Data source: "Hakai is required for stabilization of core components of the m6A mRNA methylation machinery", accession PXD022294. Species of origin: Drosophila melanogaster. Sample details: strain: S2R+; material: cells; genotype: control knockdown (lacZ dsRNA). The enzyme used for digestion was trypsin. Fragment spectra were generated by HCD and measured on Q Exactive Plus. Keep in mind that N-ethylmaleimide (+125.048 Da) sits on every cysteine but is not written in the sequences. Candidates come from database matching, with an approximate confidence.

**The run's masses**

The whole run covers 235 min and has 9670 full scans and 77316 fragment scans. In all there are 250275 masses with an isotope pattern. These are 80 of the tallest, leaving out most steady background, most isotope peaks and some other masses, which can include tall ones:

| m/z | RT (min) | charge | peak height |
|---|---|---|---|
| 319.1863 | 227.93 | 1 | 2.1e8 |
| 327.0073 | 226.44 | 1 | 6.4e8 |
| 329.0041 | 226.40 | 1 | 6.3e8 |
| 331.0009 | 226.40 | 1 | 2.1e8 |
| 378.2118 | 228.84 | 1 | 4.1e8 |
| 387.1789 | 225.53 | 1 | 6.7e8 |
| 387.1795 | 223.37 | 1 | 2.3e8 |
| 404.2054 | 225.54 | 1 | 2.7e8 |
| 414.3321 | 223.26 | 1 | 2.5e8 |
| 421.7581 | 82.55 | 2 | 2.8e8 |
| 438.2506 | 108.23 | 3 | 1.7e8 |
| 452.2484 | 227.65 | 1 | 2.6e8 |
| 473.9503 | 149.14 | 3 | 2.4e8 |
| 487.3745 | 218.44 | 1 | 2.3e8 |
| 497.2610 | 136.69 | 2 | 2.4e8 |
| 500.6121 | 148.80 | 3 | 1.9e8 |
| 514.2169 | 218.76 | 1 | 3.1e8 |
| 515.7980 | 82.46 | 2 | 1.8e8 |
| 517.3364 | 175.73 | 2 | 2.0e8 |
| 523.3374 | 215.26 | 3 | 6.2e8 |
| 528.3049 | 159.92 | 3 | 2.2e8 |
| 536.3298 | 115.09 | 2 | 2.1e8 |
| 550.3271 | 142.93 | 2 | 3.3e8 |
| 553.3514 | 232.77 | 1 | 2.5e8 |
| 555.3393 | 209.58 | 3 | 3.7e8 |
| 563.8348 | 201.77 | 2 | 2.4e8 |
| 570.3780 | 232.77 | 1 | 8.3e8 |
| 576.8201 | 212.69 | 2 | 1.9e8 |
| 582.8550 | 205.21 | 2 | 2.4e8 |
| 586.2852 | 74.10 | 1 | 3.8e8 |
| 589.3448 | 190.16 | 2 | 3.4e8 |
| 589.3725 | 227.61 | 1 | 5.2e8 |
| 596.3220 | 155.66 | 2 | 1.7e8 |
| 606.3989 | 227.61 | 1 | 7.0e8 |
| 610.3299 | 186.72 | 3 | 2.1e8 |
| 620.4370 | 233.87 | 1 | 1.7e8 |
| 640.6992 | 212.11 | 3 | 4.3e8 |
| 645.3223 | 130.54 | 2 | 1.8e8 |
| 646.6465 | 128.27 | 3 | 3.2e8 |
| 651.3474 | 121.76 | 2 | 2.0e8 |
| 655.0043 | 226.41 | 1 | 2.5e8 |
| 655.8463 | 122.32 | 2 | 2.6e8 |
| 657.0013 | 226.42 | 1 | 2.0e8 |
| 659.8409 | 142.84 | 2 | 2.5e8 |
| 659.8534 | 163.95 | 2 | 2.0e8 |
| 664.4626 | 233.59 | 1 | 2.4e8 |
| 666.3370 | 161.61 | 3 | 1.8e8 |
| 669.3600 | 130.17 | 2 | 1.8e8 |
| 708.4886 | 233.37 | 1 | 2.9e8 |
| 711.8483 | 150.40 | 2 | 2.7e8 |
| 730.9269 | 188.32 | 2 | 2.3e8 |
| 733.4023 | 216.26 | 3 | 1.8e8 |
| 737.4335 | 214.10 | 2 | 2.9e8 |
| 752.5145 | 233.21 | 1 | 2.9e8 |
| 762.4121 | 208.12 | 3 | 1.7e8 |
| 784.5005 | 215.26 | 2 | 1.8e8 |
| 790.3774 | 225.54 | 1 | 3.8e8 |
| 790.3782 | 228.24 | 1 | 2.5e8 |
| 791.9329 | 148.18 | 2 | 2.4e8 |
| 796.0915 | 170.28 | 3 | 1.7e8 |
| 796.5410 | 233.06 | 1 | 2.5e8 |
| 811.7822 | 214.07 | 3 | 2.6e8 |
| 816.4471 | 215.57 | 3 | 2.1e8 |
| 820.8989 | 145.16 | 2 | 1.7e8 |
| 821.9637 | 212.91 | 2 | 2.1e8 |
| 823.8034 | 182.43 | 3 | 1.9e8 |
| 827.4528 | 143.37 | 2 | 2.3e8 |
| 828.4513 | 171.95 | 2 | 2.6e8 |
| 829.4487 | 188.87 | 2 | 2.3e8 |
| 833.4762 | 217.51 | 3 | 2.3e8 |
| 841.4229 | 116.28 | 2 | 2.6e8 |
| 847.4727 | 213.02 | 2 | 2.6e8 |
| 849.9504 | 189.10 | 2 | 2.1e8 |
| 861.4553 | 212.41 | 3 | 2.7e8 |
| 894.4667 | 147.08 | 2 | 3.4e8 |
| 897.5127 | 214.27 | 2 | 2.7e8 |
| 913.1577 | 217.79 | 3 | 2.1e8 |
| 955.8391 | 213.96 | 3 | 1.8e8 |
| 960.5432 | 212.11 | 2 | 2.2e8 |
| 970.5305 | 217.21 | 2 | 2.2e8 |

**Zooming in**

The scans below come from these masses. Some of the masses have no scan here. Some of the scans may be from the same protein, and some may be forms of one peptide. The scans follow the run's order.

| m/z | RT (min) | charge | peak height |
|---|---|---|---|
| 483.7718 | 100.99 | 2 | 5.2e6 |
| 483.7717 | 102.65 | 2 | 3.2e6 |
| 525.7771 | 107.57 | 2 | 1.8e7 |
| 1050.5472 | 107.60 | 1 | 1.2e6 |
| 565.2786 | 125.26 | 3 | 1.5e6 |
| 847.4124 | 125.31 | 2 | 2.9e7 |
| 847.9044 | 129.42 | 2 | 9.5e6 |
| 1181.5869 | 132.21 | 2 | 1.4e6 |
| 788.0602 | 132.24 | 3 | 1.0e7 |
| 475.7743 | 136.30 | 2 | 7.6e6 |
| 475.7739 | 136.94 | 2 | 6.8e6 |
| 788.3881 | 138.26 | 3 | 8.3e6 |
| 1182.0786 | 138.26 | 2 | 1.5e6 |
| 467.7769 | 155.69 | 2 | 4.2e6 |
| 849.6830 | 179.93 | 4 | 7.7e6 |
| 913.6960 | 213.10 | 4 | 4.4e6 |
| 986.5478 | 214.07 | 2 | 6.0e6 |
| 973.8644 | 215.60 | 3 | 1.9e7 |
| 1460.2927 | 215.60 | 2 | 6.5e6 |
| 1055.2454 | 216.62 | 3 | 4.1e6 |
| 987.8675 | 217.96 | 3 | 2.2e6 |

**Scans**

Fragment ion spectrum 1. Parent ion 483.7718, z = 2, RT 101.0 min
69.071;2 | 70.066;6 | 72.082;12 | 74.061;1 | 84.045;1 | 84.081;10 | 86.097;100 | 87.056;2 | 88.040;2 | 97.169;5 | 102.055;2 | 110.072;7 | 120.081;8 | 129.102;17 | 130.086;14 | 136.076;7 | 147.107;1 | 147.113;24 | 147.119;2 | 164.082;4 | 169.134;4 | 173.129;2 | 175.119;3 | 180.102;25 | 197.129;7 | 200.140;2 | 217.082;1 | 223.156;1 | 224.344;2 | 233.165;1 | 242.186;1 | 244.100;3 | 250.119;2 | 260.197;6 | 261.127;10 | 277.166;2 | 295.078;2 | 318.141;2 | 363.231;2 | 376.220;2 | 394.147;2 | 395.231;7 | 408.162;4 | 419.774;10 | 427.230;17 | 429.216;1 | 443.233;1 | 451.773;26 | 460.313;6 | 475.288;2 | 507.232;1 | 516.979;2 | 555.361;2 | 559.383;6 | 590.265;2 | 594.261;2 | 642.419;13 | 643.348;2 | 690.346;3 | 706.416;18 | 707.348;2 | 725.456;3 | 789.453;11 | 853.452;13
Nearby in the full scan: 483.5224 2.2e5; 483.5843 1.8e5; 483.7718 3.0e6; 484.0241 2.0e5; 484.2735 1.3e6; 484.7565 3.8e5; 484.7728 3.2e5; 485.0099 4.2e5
Best hit: IM[Oxidation]M[Oxidation]VSLLK [99%]
Fragment annotation:
* 147.11 = y1
* 260.20 = y2
* 460.31 = y4
* 559.38 = y5
* 706.42 = y6
* 853.45 = y7
* 427.23 = y7(2+)
* 261.13 = b2
* 408.16 = b3
* 507.23 = b4
* 594.26 = b5
* 707.35 = b6
* 129.10 = y1-18
* 130.09 = y1-17
* 242.19 = y2-18
* 642.42 = y6-64
* 789.45 = y7-64
* 395.23 = y7-64(2+)
* 197.13 = b2-64
* 443.23 = b4-64
* 643.35 = b6-64
* 451.77 = precursor-64(2+)
* 295.08 = internal M[Oxidation]M[Oxidation]
* 394.15 = internal M[Oxidation]M[Oxidation]V
* 72.08 = immonium V
* 84.08 = immonium K-17
* 86.10 = immonium L/I

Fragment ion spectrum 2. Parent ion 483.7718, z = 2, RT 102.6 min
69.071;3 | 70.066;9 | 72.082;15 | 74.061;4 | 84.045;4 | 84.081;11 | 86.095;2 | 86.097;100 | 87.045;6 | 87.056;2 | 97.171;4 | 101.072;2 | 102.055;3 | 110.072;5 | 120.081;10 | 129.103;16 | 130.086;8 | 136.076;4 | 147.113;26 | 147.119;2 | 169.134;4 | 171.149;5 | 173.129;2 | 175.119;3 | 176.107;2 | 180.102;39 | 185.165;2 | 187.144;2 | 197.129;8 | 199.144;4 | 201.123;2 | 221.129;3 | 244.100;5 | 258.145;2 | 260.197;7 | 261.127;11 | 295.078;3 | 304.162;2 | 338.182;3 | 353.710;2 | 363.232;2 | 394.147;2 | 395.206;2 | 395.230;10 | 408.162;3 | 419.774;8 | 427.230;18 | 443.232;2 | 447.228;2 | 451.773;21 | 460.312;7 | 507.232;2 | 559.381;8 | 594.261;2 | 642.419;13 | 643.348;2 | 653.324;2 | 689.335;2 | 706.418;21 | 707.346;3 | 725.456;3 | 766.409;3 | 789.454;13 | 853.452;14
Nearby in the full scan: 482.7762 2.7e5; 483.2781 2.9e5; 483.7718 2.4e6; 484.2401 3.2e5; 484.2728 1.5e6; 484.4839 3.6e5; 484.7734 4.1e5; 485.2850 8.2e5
Same precursor as scan 1, but 2 min later. Shared peaks include scan 1's b6, y1, y2, y4, y5, y6, y7 and y7(2+).
Best hit: IM[Oxidation]M[Oxidation]VSLLK [99%]
Fragment annotation:
* 147.11 = y1
* 260.20 = y2
* 460.31 = y4
* 559.38 = y5
* 706.42 = y6
* 353.71 = y6(2+)
* 853.45 = y7
* 427.23 = y7(2+)
* 261.13 = b2
* 408.16 = b3
* 507.23 = b4
* 594.26 = b5
* 707.35 = b6
* 129.10 = y1-18
* 130.09 = y1-17
* 642.42 = y6-64
* 789.45 = y7-64
* 395.23 = y7-64(2+)
* 197.13 = b2-64
* 443.23 = b4-64
* 643.35 = b6-64
* 689.34 = b6-18
* 451.77 = precursor-64(2+)
* 173.13 = internal SL-28
* 201.12 = internal SL
* 295.08 = internal M[Oxidation]M[Oxidation]
* 394.15 = internal M[Oxidation]M[Oxidation]V
* 447.23 = internal M[Oxidation]VSL
* 72.08 = immonium V
* 84.08 = immonium K-17
* 86.10 = immonium L/I

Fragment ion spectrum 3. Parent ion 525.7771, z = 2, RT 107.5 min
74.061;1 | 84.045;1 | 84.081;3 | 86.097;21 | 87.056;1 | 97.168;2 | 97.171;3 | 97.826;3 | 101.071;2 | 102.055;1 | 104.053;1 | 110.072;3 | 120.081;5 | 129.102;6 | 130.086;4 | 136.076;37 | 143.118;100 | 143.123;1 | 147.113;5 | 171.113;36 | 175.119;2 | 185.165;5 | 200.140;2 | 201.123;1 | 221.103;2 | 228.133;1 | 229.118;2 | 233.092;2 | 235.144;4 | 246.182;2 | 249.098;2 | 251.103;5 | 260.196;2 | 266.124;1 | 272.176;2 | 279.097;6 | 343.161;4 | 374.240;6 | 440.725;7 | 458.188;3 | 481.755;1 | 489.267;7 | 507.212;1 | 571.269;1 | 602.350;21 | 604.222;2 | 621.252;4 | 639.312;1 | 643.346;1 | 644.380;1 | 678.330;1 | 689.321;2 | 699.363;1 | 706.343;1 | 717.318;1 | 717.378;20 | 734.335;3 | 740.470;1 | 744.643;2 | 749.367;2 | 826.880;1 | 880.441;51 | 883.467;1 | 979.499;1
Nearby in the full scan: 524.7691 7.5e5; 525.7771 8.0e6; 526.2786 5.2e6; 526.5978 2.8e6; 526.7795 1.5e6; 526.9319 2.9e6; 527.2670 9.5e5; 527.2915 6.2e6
Best hit: AVYDLDNIK [99%]
Fragment annotation:
* 147.11 = y1
* 260.20 = y2
* 374.24 = y3
* 489.27 = y4
* 602.35 = y5
* 717.38 = y6
* 880.44 = y7
* 440.73 = y7(2+)
* 171.11 = b2
* 129.10 = y1-18
* 130.09 = y1-17
* 699.36 = y6-18
* 143.12 = a2
* 200.14 = internal NI-28
* 201.12 = internal DL-28
* 228.13 = internal NI
* 229.12 = internal DL
* 251.10 = internal YD-28
* 279.10 = internal YD
* 343.16 = internal LDN
* 458.19 = internal DLDN
* 507.21 = internal YDLD
* 84.08 = immonium K-17
* 86.10 = immonium L/I
* 87.06 = immonium N
* 136.08 = immonium Y

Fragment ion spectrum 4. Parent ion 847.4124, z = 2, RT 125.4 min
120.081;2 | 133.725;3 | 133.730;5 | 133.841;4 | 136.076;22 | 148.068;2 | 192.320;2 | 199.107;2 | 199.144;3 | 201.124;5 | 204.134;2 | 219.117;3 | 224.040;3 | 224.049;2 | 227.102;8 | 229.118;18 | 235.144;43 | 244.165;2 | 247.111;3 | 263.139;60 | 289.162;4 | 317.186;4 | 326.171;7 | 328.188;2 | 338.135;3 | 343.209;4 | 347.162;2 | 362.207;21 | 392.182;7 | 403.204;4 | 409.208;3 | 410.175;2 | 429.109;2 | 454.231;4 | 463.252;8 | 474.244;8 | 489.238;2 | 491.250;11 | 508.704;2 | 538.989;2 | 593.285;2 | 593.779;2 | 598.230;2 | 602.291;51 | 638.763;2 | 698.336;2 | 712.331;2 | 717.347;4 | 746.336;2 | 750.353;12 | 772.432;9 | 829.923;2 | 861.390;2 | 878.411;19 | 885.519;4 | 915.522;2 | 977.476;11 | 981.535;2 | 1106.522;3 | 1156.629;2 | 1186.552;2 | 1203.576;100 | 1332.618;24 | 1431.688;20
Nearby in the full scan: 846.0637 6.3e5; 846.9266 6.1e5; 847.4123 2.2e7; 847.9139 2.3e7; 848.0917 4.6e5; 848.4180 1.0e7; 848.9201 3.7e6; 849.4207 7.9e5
Best hit: YVVEPEVQFEANGGR [99%]
Fragment annotation:
* 289.16 = y3
* 403.20 = y4
* 474.24 = y5
* 750.35 = y7
* 878.41 = y8
* 977.48 = y9
* 489.24 = y9(2+)
* 1106.52 = y10
* 1203.58 = y11
* 602.29 = y11(2+)
* 1332.62 = y12
* 1431.69 = y13
* 263.14 = b2
* 362.21 = b3
* 491.25 = b4
* 717.35 = b6
* 861.39 = y8-17
* 1186.55 = y11-17
* 593.29 = y11-18(2+)
* 593.78 = y11-17(2+)
* 235.14 = a2
* 463.25 = a4
* 199.11 = internal EP-28
* 199.14 = internal VV
* 201.12 = internal VE-28
* 227.10 = internal EP
* 229.12 = internal VE
* 326.17 = internal VEP
* 328.19 = internal VVE
* 454.23 = internal PEVQ
* 120.08 = immonium F
* 136.08 = immonium Y

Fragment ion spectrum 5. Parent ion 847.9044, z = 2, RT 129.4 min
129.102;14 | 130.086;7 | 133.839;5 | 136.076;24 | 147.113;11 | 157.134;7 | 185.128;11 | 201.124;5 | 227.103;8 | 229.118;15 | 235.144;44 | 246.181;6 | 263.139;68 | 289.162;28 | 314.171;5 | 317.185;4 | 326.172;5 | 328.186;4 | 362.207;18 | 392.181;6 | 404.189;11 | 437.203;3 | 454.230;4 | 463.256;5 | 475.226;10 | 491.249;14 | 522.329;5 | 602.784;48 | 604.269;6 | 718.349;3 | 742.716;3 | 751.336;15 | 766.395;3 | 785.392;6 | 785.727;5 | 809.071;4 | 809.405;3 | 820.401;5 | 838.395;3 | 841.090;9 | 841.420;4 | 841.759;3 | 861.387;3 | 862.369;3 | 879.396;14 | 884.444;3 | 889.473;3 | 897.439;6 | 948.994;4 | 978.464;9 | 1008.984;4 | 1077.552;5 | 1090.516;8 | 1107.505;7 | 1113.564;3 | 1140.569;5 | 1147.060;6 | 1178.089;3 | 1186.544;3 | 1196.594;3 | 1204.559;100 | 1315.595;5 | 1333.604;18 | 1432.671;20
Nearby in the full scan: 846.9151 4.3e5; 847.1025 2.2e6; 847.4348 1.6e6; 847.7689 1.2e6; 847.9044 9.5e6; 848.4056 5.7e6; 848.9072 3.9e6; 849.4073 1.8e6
Relative to scan 4, this peptide measures about 0.98 Da heavier. Shared peaks include that scan's b2, b3, b4 and y3. Shifted by that mass: scan 4's y4 to 404.19, y5 to 475.23, y7 to 751.34, y8 to 879.40, y9 to 978.46.
Best hit: YVVEPEVQFEAN[Deamidated]GGR [99%]
Fragment annotation:
* 289.16 = y3
* 404.19 = y4
* 475.23 = y5
* 604.27 = y6
* 751.34 = y7
* 879.40 = y8
* 978.46 = y9
* 1107.51 = y10
* 1204.56 = y11
* 602.78 = y11(2+)
* 1333.60 = y12
* 1432.67 = y13
* 263.14 = b2
* 362.21 = b3
* 491.25 = b4
* 861.39 = y8-18
* 862.37 = y8-17
* 1186.54 = y11-18
* 1315.60 = y12-18
* 235.14 = a2
* 463.26 = a4
* 201.12 = internal VE-28
* 227.10 = internal EP
* 229.12 = internal VE
* 326.17 = internal VEP
* 328.19 = internal VVE
* 454.23 = internal PEVQ
* 136.08 = immonium Y

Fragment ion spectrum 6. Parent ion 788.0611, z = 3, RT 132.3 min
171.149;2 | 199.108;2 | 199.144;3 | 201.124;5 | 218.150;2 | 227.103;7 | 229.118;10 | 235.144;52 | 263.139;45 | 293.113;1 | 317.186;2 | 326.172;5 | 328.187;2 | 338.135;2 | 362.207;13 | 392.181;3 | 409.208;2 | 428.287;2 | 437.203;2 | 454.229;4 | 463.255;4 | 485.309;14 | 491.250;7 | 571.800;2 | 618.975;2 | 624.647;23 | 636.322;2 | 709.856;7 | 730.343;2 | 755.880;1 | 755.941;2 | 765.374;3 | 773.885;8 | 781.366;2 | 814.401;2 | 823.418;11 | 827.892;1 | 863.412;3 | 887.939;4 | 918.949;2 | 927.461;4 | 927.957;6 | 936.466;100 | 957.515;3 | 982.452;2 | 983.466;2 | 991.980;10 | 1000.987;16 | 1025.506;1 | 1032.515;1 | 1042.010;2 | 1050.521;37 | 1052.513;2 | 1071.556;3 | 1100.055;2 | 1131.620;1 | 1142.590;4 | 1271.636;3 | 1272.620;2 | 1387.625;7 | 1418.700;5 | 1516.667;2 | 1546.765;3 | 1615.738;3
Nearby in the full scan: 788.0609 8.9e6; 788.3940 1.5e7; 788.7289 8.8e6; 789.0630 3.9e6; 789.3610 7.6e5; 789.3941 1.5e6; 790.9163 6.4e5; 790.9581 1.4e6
Compared with scan 4, this peptide measures about 668.35 Da heavier. Recurring here: that scan's b2, b3 and b4. Moved by the same mass: scan 4's y3 to 957.52 (y10 here), y4 to 1071.56 (y11 here), y5 to 1142.59 (y12 here), y7 to 1418.70 (y14 here), y8 to 1546.77 (y15 here).
Best hit: YVVEPEVQFEANGGRSDGPLAK [99%]
Fragment annotation:
* 218.15 = y2
* 428.29 = y4
* 485.31 = y5
* 957.52 = y10
* 1071.56 = y11
* 1142.59 = y12
* 571.80 = y12(2+)
* 1271.64 = y13
* 636.32 = y13(2+)
* 1418.70 = y14
* 709.86 = y14(2+)
* 1546.77 = y15
* 773.89 = y15(2+)
* 823.42 = y16(2+)
* 887.94 = y17(2+)
* 936.47 = y18(2+)
* 1000.99 = y19(2+)
* 1050.52 = y20(2+)
* 1100.06 = y21(2+)
* 263.14 = b2
* 362.21 = b3
* 491.25 = b4
* 201.12 = y2-17
* 765.37 = y15-17(2+)
* 927.96 = y18-17(2+)
* 991.98 = y19-18(2+)
* 1042.01 = y20-17(2+)
* 235.14 = a2
* 463.26 = a4
* 171.15 = internal VV-28
* 199.11 = internal EP-28
* 199.14 = internal VV
* 227.10 = internal EP
* 229.12 = internal VE
* 326.17 = internal VEP
* 328.19 = internal VVE
* 454.23 = internal PEVQ
* 730.34 = internal PEVQFE

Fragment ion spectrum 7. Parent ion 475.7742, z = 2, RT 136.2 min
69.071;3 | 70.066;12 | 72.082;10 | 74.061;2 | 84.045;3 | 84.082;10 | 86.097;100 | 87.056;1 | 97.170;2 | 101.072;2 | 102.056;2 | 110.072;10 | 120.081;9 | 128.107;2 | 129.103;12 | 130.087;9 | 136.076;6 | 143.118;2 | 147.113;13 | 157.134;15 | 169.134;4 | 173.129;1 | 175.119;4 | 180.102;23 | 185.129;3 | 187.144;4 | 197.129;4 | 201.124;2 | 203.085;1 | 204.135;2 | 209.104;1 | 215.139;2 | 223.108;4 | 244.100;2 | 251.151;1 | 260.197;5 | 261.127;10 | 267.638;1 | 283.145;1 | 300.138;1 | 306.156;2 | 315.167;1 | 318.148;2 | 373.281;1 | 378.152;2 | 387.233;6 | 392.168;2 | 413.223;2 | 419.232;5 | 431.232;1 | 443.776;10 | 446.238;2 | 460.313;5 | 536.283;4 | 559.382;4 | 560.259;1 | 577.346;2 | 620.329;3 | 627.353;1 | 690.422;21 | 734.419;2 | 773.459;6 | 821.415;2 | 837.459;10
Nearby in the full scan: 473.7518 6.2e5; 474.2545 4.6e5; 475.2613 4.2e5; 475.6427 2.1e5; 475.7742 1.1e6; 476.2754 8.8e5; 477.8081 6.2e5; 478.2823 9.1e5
Compared with scan 1, the neutral mass is about 16.00 Da lighter. Recurring here: scan 1's b2, y1, y2, y4 and y5. Moved by the same mass, divided by the ion's charge: scan 1's b3 to 392.17, y6 to 690.42, y7 to 837.46, y7(2+) to 419.23.
Best hit: IM[Oxidation]MVSLLK [99%]
Fragment annotation:
* 147.11 = y1
* 260.20 = y2
* 373.28 = y3
* 460.31 = y4
* 559.38 = y5
* 690.42 = y6
* 837.46 = y7
* 419.23 = y7(2+)
* 261.13 = b2
* 392.17 = b3
* 129.10 = y1-18
* 130.09 = y1-17
* 773.46 = y7-64
* 387.23 = y7-64(2+)
* 197.13 = b2-64
* 560.26 = b5-18
* 627.35 = b6-64
* 443.78 = precursor-64(2+)
* 173.13 = internal SL-28
* 201.12 = internal SL
* 300.14 = internal MVS-18
* 318.15 = internal MVS
* 378.15 = internal M[Oxidation]MV
* 431.23 = internal MVSL
* 72.08 = immonium V
* 84.08 = immonium K-17
* 86.10 = immonium L/I

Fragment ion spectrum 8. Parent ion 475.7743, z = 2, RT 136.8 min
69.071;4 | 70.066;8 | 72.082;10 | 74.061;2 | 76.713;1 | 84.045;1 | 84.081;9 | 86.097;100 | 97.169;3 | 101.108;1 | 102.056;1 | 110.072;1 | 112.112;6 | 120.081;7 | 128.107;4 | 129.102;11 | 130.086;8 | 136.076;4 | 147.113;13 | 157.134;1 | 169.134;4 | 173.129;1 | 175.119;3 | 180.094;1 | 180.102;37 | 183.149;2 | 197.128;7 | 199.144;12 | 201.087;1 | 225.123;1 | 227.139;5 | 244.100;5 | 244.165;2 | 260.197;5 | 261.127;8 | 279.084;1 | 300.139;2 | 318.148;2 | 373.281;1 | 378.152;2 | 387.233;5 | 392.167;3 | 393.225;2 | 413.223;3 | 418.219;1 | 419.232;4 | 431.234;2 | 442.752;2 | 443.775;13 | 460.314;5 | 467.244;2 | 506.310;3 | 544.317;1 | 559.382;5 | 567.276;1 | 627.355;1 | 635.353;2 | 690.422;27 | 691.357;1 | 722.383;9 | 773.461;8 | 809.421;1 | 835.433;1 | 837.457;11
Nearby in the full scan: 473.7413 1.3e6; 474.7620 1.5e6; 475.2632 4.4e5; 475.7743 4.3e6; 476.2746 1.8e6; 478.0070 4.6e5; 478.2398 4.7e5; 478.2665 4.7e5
Same precursor as scan 7. Shared peaks include scan 7's y1, y2, y3, y4, y5, y6, y7 and y7(2+).
Best hit: IM[Oxidation]MVSLLK [99%]
Fragment annotation:
* 147.11 = y1
* 260.20 = y2
* 373.28 = y3
* 460.31 = y4
* 559.38 = y5
* 690.42 = y6
* 837.46 = y7
* 419.23 = y7(2+)
* 261.13 = b2
* 392.17 = b3
* 691.36 = b6
* 129.10 = y1-18
* 130.09 = y1-17
* 773.46 = y7-64
* 387.23 = y7-64(2+)
* 197.13 = b2-64
* 627.36 = b6-64
* 443.78 = precursor-64(2+)
* 279.08 = internal M[Oxidation]M
* 300.14 = internal MVS-18
* 318.15 = internal MVS
* 378.15 = internal M[Oxidation]MV
* 431.23 = internal MVSL
* 72.08 = immonium V
* 84.08 = immonium K-17
* 86.10 = immonium L/I
* 101.11 = immonium K

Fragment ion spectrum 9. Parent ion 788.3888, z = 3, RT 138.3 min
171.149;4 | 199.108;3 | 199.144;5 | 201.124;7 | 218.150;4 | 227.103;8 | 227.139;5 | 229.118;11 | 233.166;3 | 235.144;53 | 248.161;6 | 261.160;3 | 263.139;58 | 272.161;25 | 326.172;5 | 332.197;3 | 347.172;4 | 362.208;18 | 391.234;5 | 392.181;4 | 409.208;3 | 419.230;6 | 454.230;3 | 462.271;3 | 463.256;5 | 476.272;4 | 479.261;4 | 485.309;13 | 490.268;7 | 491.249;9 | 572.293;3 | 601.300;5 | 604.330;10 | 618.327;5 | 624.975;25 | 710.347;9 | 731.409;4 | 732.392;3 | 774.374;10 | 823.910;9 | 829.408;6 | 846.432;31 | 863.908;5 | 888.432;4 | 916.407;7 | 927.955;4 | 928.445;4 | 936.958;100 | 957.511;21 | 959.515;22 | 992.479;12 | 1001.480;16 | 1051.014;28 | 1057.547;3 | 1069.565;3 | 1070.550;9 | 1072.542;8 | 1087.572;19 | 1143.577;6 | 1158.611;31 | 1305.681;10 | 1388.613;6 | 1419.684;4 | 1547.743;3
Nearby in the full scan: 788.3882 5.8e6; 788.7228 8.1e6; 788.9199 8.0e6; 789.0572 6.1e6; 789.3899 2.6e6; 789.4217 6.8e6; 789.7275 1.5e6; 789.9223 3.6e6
Compared with scan 6, this peptide measures about 0.98 Da heavier. Recurring here: that scan's b2, b3, b4, y2, y5 and y10. Moved by the same mass, divided by the ion's charge: that scan's y11 to 1072.54, y12 to 1143.58, y12(2+) to 572.29, y14 to 1419.68, y14(2+) to 710.35.
Best hit: YVVEPEVQFEAN[Deamidated]GGRSDGPLAK [99%]
Fragment annotation:
* 218.15 = y2
* 485.31 = y5
* 957.51 = y10
* 479.26 = y10(2+)
* 1072.54 = y11
* 1143.58 = y12
* 572.29 = y12(2+)
* 1419.68 = y14
* 710.35 = y14(2+)
* 1547.74 = y15
* 774.37 = y15(2+)
* 823.91 = y16(2+)
* 888.43 = y17(2+)
* 936.96 = y18(2+)
* 1001.48 = y19(2+)
* 1051.01 = y20(2+)
* 263.14 = b2
* 362.21 = b3
* 491.25 = b4
* 201.12 = y2-17
* 927.96 = y18-18(2+)
* 928.45 = y18-17(2+)
* 992.48 = y19-18(2+)
* 235.14 = a2
* 463.26 = a4
* 171.15 = internal VV-28
* 199.11 = internal EP-28
* 199.14 = internal VV
* 227.10 = internal EP
* 229.12 = internal VE
* 326.17 = internal VEP
* 454.23 = internal PEVQ
* 601.30 = internal PEVQF

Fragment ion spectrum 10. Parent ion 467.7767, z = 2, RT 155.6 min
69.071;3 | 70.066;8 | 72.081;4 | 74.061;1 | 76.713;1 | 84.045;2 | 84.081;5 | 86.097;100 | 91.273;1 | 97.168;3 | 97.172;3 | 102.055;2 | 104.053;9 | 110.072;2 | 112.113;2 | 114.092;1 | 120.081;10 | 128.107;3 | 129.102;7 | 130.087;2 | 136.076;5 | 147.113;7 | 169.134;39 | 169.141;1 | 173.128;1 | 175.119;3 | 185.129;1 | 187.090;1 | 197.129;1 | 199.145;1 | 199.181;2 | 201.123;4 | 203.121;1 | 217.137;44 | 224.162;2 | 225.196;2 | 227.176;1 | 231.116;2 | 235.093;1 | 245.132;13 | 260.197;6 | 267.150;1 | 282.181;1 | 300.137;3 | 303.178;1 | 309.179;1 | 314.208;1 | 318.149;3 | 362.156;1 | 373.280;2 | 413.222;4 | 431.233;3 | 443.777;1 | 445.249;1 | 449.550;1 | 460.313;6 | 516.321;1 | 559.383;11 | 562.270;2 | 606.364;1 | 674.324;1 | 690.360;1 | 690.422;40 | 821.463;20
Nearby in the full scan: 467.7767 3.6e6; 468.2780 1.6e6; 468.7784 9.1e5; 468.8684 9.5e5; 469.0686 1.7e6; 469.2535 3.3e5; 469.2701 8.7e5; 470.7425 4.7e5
Relative to scan 7, this peptide measures about 16.00 Da lighter. Recurring here: that scan's y1, y2, y3, y4, y5 and y6. Shifted by that mass: that scan's b2 to 245.13, y7 to 821.46.
Best hit: IMMVSLLK [99%]
Fragment annotation:
* 147.11 = y1
* 260.20 = y2
* 373.28 = y3
* 460.31 = y4
* 559.38 = y5
* 690.42 = y6
* 821.46 = y7
* 245.13 = b2
* 562.27 = b5
* 129.10 = y1-18
* 130.09 = y1-17
* 217.14 = a2
* 173.13 = internal SL-28
* 199.18 = internal LL-28
* 201.12 = internal SL
* 203.12 = internal MV-28
* 227.18 = internal LL
* 231.12 = internal MV
* 300.14 = internal MVS-18
* 314.21 = internal SLL
* 318.15 = internal MVS
* 362.16 = internal MMV
* 431.23 = internal MVSL
* 72.08 = immonium V
* 84.08 = immonium K-17
* 86.10 = immonium L/I
* 104.05 = immonium M

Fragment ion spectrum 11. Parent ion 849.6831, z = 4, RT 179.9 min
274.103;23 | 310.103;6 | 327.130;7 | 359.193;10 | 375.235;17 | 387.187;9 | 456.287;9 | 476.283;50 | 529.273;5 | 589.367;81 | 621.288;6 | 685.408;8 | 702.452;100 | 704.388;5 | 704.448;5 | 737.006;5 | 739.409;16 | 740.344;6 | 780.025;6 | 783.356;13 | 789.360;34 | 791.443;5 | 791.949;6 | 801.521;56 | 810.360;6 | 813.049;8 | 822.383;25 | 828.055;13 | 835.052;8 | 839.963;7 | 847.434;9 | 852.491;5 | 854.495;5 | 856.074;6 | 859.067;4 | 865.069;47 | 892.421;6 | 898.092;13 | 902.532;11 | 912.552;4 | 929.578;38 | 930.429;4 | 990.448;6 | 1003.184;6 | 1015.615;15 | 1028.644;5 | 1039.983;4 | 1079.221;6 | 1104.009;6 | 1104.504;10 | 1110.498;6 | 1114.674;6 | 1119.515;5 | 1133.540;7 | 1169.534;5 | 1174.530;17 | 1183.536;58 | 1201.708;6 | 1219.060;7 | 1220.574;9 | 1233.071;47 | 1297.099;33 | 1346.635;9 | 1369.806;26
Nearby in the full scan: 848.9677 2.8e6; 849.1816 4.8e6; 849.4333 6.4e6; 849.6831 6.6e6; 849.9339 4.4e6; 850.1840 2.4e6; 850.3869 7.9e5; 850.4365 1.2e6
Best hit: SADIYAISHIEGTNTHHSAGSSEVQVLITSLR with an M+2 precursor [90%]
Fragment annotation:
* 375.24 = y3
* 476.28 = y4
* 589.37 = y5
* 702.45 = y6
* 801.52 = y7
* 929.58 = y8
* 1028.64 = y9
* 1003.18 = y28(3+)
* 1079.22 = y30(3+)
* 274.10 = b3
* 387.19 = b4
* 621.29 = b6
* 1183.54 = b23(2+)
* 789.36 = b23(3+)
* 1233.07 = b24(2+)
* 822.38 = b24(3+)
* 1297.10 = b25(2+)
* 865.07 = b25(3+)
* 1346.64 = b26(2+)
* 898.09 = b26(3+)
* 912.55 = y8-17
* 456.29 = y8-18(2+)
* 1110.50 = b22-17(2+)
* 1174.53 = b23-18(2+)
* 359.19 = a4

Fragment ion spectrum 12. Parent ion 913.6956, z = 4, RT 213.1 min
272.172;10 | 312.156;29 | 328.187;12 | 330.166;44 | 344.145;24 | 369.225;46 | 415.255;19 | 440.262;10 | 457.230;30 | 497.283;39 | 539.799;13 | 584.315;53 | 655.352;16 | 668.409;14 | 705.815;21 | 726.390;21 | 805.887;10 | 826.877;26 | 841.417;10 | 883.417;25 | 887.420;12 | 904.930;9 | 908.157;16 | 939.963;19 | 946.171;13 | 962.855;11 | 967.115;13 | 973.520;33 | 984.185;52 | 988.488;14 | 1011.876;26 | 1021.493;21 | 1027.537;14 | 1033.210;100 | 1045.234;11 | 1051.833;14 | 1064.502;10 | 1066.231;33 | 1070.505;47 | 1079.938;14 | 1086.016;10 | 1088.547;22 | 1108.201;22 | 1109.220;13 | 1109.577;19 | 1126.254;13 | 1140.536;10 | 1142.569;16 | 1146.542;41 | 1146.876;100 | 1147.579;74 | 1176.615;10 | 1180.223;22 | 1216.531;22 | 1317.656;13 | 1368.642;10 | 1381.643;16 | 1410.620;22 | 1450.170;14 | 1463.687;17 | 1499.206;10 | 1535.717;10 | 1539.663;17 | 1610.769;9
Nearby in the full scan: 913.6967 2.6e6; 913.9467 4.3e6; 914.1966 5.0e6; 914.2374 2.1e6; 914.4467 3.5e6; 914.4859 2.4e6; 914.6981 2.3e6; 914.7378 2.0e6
Best hit: LTDIGGPVHSEFDLEYLLLEGHCFDAASGAPPR [90%]
Fragment annotation:
* 272.17 = y2
* 369.23 = y3
* 440.26 = y4
* 497.28 = y5
* 584.32 = y6
* 655.35 = y7
* 726.39 = y8
* 841.42 = y9
* 988.49 = y10
* 1216.53 = y11
* 1410.62 = y13
* 705.82 = y13(2+)
* 1539.66 = y14
* 826.88 = y15(2+)
* 883.42 = y16(2+)
* 939.96 = y17(2+)
* 1021.49 = y18(2+)
* 1086.02 = y19(2+)
* 1381.64 = y24(2+)
* 1450.17 = y25(2+)
* 967.12 = y25(3+)
* 1070.51 = y29(3+)
* 1108.20 = y30(3+)
* 1146.54 = y31(3+)
* 1180.22 = y32(3+)
* 330.17 = b3
* 1368.64 = b13
* 1610.77 = b15
* 805.89 = b15(2+)
* 887.42 = b16(2+)
* 1463.69 = b25(2+)
* 1499.21 = b26(2+)
* 312.16 = b3-18
* 1088.55 = b11-18
* 1146.88 = y31(3+)+i

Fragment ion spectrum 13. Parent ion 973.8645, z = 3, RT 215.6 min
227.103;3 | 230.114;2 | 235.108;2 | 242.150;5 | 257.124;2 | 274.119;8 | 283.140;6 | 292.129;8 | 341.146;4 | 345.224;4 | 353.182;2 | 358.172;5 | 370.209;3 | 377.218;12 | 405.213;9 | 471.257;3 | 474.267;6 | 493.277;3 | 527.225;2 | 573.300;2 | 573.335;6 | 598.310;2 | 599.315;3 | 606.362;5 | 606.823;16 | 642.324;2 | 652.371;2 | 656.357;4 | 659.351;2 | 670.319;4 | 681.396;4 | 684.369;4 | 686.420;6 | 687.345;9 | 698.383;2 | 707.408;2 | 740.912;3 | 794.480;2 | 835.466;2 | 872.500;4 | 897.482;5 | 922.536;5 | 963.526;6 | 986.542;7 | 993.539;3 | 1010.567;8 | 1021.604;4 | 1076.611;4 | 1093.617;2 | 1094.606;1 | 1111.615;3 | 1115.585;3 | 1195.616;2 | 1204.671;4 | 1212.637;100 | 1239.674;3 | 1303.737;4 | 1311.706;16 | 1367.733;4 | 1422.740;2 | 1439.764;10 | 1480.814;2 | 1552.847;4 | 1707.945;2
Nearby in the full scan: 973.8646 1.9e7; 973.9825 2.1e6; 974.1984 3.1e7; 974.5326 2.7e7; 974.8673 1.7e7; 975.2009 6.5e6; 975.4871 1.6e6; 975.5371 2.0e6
Best hit: FSGLPANPLLTQQLQVPENWLVEAVR [99%]
Fragment annotation:
* 345.22 = y3
* 474.27 = y4
* 573.34 = y5
* 686.42 = y6
* 872.50 = y7
* 986.54 = y8
* 1115.59 = y9
* 1212.64 = y10
* 606.82 = y10(2+)
* 1311.71 = y11
* 656.36 = y11(2+)
* 1439.76 = y12
* 1552.85 = y13
* 235.11 = b2
* 292.13 = b3
* 405.21 = b4
* 573.30 = b6
* 687.35 = b7
* 897.48 = b9
* 1010.57 = b10
* 1111.62 = b11
* 1239.67 = b12
* 1367.73 = b13
* 1480.81 = b14
* 1707.95 = b16
* 1195.62 = y10-17
* 598.31 = y10-17(2+)
* 1422.74 = y12-17
* 274.12 = b3-18
* 670.32 = b7-17
* 993.54 = b10-17
* 377.22 = a4
* 659.35 = a7
* 227.10 = internal PE
* 230.11 = internal TQ
* 242.15 = internal QL
* 257.12 = internal QQ
* 283.14 = internal PAN
* 341.15 = internal PEN
* 358.17 = internal TQQ
* 370.21 = internal QQL
* 471.26 = internal LTQQ
* 493.28 = internal PANPL
* 527.23 = internal PENW
* 606.36 = internal PANPLL
* 681.40 = internal PLLTQQ

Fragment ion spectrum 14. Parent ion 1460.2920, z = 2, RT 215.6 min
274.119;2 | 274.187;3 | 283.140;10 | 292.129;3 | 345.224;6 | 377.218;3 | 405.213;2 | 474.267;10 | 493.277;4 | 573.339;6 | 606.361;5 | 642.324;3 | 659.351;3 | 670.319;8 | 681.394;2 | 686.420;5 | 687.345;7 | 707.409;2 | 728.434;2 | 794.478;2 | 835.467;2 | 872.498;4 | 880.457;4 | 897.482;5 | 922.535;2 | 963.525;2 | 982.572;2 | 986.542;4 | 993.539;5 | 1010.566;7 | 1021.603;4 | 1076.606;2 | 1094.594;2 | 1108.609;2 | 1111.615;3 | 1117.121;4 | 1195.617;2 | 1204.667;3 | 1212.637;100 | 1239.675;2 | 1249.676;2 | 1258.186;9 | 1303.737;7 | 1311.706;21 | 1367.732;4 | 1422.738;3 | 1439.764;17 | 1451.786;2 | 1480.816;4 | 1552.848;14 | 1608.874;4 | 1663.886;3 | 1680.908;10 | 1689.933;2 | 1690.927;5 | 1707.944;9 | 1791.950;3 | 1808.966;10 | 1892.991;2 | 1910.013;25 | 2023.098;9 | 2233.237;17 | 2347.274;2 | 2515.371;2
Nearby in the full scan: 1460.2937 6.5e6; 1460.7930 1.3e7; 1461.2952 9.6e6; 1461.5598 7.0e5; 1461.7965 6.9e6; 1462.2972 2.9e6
Same neutral mass as scan 13, in a different charge state and at about the same time. The peaks in common include scan 13's y5, y6, y7, y8, y10, y11, y12 and y13.
Best hit: FSGLPANPLLTQQLQVPENWLVEAVR [99%]
Fragment annotation:
* 274.19 = y2
* 345.22 = y3
* 474.27 = y4
* 573.34 = y5
* 686.42 = y6
* 872.50 = y7
* 986.54 = y8
* 1212.64 = y10
* 1311.71 = y11
* 1439.76 = y12
* 1552.85 = y13
* 1680.91 = y14
* 1808.97 = y15
* 1910.01 = y16
* 2023.10 = y17
* 2233.24 = y19
* 1117.12 = y19(2+)
* 2515.37 = y22
* 1258.19 = y22(2+)
* 292.13 = b3
* 405.21 = b4
* 687.35 = b7
* 897.48 = b9
* 1010.57 = b10
* 1111.62 = b11
* 1239.68 = b12
* 1367.73 = b13
* 1480.82 = b14
* 1608.87 = b15
* 1707.94 = b16
* 1195.62 = y10-17
* 1422.74 = y12-17
* 1663.89 = y14-17
* 1791.95 = y15-17
* 1892.99 = y16-17
* 1108.61 = y19-17(2+)
* 1249.68 = y22-17(2+)
* 274.12 = b3-18
* 670.32 = b7-17
* 880.46 = b9-17
* 993.54 = b10-17
* 1094.59 = b11-17
* 1689.93 = b16-18
* 1690.93 = b16-17
* 377.22 = a4
* 659.35 = a7
* 982.57 = a10
* 1451.79 = precursor-17(2+)
* 283.14 = internal PAN
* 493.28 = internal PANPL
* 606.36 = internal PANPLL
* 681.39 = internal PLLTQQ

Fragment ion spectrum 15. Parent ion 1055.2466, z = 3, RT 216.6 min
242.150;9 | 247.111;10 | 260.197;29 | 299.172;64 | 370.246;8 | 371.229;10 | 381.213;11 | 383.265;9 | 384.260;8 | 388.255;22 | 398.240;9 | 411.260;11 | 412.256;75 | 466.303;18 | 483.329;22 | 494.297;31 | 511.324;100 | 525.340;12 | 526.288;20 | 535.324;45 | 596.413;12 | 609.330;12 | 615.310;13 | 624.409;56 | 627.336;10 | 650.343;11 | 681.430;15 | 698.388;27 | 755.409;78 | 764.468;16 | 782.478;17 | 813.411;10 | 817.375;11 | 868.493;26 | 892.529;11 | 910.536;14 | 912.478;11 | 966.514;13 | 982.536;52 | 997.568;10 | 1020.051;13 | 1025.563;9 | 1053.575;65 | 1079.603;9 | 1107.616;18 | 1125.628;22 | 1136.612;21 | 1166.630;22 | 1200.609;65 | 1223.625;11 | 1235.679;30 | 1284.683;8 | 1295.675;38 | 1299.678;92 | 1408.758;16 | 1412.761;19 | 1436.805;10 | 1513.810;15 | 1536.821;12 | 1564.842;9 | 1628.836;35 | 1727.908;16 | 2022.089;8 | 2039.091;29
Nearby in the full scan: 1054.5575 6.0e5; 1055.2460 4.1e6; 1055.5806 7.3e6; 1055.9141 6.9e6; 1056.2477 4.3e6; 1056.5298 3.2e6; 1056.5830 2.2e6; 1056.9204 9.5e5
Best hit: GLQLVLGTQSQPTLVDTIVM[Oxidation]ANLGYFQLK [90%]
Fragment annotation:
* 260.20 = y2
* 388.26 = y3
* 535.32 = y4
* 698.39 = y5
* 755.41 = y6
* 868.49 = y7
* 982.54 = y8
* 1053.58 = y9
* 1200.61 = y10
* 1299.68 = y11
* 650.34 = y11(2+)
* 1412.76 = y12
* 1513.81 = y13
* 1628.84 = y14
* 1727.91 = y15
* 2039.09 = y18
* 1020.05 = y18(2+)
* 299.17 = b3
* 412.26 = b4
* 511.32 = b5
* 624.41 = b6
* 681.43 = b7
* 782.48 = b8
* 910.54 = b9
* 997.57 = b10
* 1125.63 = b11
* 1436.81 = b14
* 370.25 = y3-18
* 371.23 = y3-17
* 1136.61 = y10-64
* 1235.68 = y11-64
* 1564.84 = y14-64
* 912.48 = y16-17(2+)
* 494.30 = b5-17
* 764.47 = b8-18
* 892.53 = b9-18
* 1107.62 = b11-18
* 384.26 = a4
* 483.33 = a5
* 596.41 = a6
* 242.15 = internal LQ
* 247.11 = internal VM[Oxidation]
* 383.27 = internal LVLG
* 411.26 = internal PTLV
* 526.29 = internal PTLVD
* 627.34 = internal PTLVDT

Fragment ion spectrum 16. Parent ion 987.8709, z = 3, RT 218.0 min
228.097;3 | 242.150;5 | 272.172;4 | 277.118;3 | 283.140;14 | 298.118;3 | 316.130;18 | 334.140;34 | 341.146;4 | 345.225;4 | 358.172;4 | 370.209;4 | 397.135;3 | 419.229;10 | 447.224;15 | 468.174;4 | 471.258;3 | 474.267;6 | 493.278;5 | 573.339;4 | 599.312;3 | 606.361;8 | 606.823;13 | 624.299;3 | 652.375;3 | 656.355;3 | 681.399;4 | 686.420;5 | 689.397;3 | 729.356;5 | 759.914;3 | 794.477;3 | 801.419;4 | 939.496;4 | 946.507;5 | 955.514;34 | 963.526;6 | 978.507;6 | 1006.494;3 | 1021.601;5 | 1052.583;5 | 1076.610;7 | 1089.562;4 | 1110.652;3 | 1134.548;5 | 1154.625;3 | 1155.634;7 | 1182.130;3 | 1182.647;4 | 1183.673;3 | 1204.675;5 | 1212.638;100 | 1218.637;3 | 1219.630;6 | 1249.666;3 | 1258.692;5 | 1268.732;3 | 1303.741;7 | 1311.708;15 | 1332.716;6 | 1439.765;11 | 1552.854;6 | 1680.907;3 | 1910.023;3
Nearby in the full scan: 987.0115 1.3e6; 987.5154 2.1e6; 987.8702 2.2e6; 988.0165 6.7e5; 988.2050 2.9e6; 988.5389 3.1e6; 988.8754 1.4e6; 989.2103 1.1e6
Compared with scan 13, the neutral mass is about 42.02 Da heavier. Recurring here: scan 13's y5, y6, y10, y10(2+), y11, y11(2+), y12 and y13. Shifted by that mass: scan 13's b3 to 334.14, b4 to 447.22, b7 to 729.36, b9 to 939.50, b10 to 1052.58.
Best hit: [Acetyl]-FSGLPANPLLTQQLQVPENWLVEAVR [90%]
Fragment annotation:
* 345.23 = y3
* 474.27 = y4
* 573.34 = y5
* 686.42 = y6
* 1212.64 = y10
* 606.82 = y10(2+)
* 1311.71 = y11
* 656.36 = y11(2+)
* 1439.77 = y12
* 1552.85 = y13
* 1680.91 = y14
* 1910.02 = y16
* 955.51 = y16(2+)
* 277.12 = b2
* 334.14 = b3
* 447.22 = b4
* 729.36 = b7
* 939.50 = b9
* 1052.58 = b10
* 946.51 = y16-18(2+)
* 1249.67 = y22-17(2+)
* 316.13 = b3-18
* 419.23 = a4
* 242.15 = internal QL
* 283.14 = internal PAN
* 341.15 = internal PEN
* 358.17 = internal TQQ
* 370.21 = internal QQL
* 471.26 = internal LTQQ
* 493.28 = internal PANPL
* 606.36 = internal PANPLL

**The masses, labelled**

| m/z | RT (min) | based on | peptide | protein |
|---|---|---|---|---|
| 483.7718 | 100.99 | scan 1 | IM[Oxidation]M[Oxidation]VSLLK | Uggt |
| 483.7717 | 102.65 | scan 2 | IM[Oxidation]M[Oxidation]VSLLK | Uggt |
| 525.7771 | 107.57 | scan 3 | AVYDLDNIK | Uggt |
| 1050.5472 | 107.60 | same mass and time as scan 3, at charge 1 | AVYDLDNIK | Uggt |
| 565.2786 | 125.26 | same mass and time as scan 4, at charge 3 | YVVEPEVQFEANGGR | Uggt |
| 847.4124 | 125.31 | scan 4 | YVVEPEVQFEANGGR | Uggt |
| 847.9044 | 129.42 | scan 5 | YVVEPEVQFEAN[Deamidated]GGR | Uggt |
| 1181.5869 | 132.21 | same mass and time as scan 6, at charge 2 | YVVEPEVQFEANGGRSDGPLAK | Uggt |
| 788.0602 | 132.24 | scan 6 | YVVEPEVQFEANGGRSDGPLAK | Uggt |
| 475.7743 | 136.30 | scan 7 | IM[Oxidation]MVSLLK | Uggt |
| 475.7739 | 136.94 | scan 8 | IM[Oxidation]MVSLLK | Uggt |
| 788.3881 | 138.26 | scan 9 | YVVEPEVQFEAN[Deamidated]GGRSDGPLAK | Uggt |
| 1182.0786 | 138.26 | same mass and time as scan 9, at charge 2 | YVVEPEVQFEAN[Deamidated]GGRSDGPLAK | Uggt |
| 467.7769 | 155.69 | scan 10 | IMMVSLLK | Uggt |
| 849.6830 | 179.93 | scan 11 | SADIYAISHIEGTNTHHSAGSSEVQVLITSLR with an M+2 precursor | Uggt |
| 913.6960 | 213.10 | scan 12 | LTDIGGPVHSEFDLEYLLLEGHCFDAASGAPPR | Uggt |
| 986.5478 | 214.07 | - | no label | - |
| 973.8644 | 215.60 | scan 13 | FSGLPANPLLTQQLQVPENWLVEAVR | Uggt |
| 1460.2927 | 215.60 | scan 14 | FSGLPANPLLTQQLQVPENWLVEAVR | Uggt |
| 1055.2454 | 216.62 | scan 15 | GLQLVLGTQSQPTLVDTIVM[Oxidation]ANLGYFQLK | Uggt |
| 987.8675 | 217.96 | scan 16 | [Acetyl]-FSGLPANPLLTQQLQVPENWLVEAVR | Uggt |

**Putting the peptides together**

- Scans 1, 2, 3, 4, 5, 6, 7, 8, 9, 10, 11, 12, 13, 14, 15 and 16: 8 peptides of UDP-glucose:glycoprotein glucosyltransferase (Uggt, Q09332). These scans cover residues 1019-1137, 1152-1183 and 1257-1264 of its 1548 residues.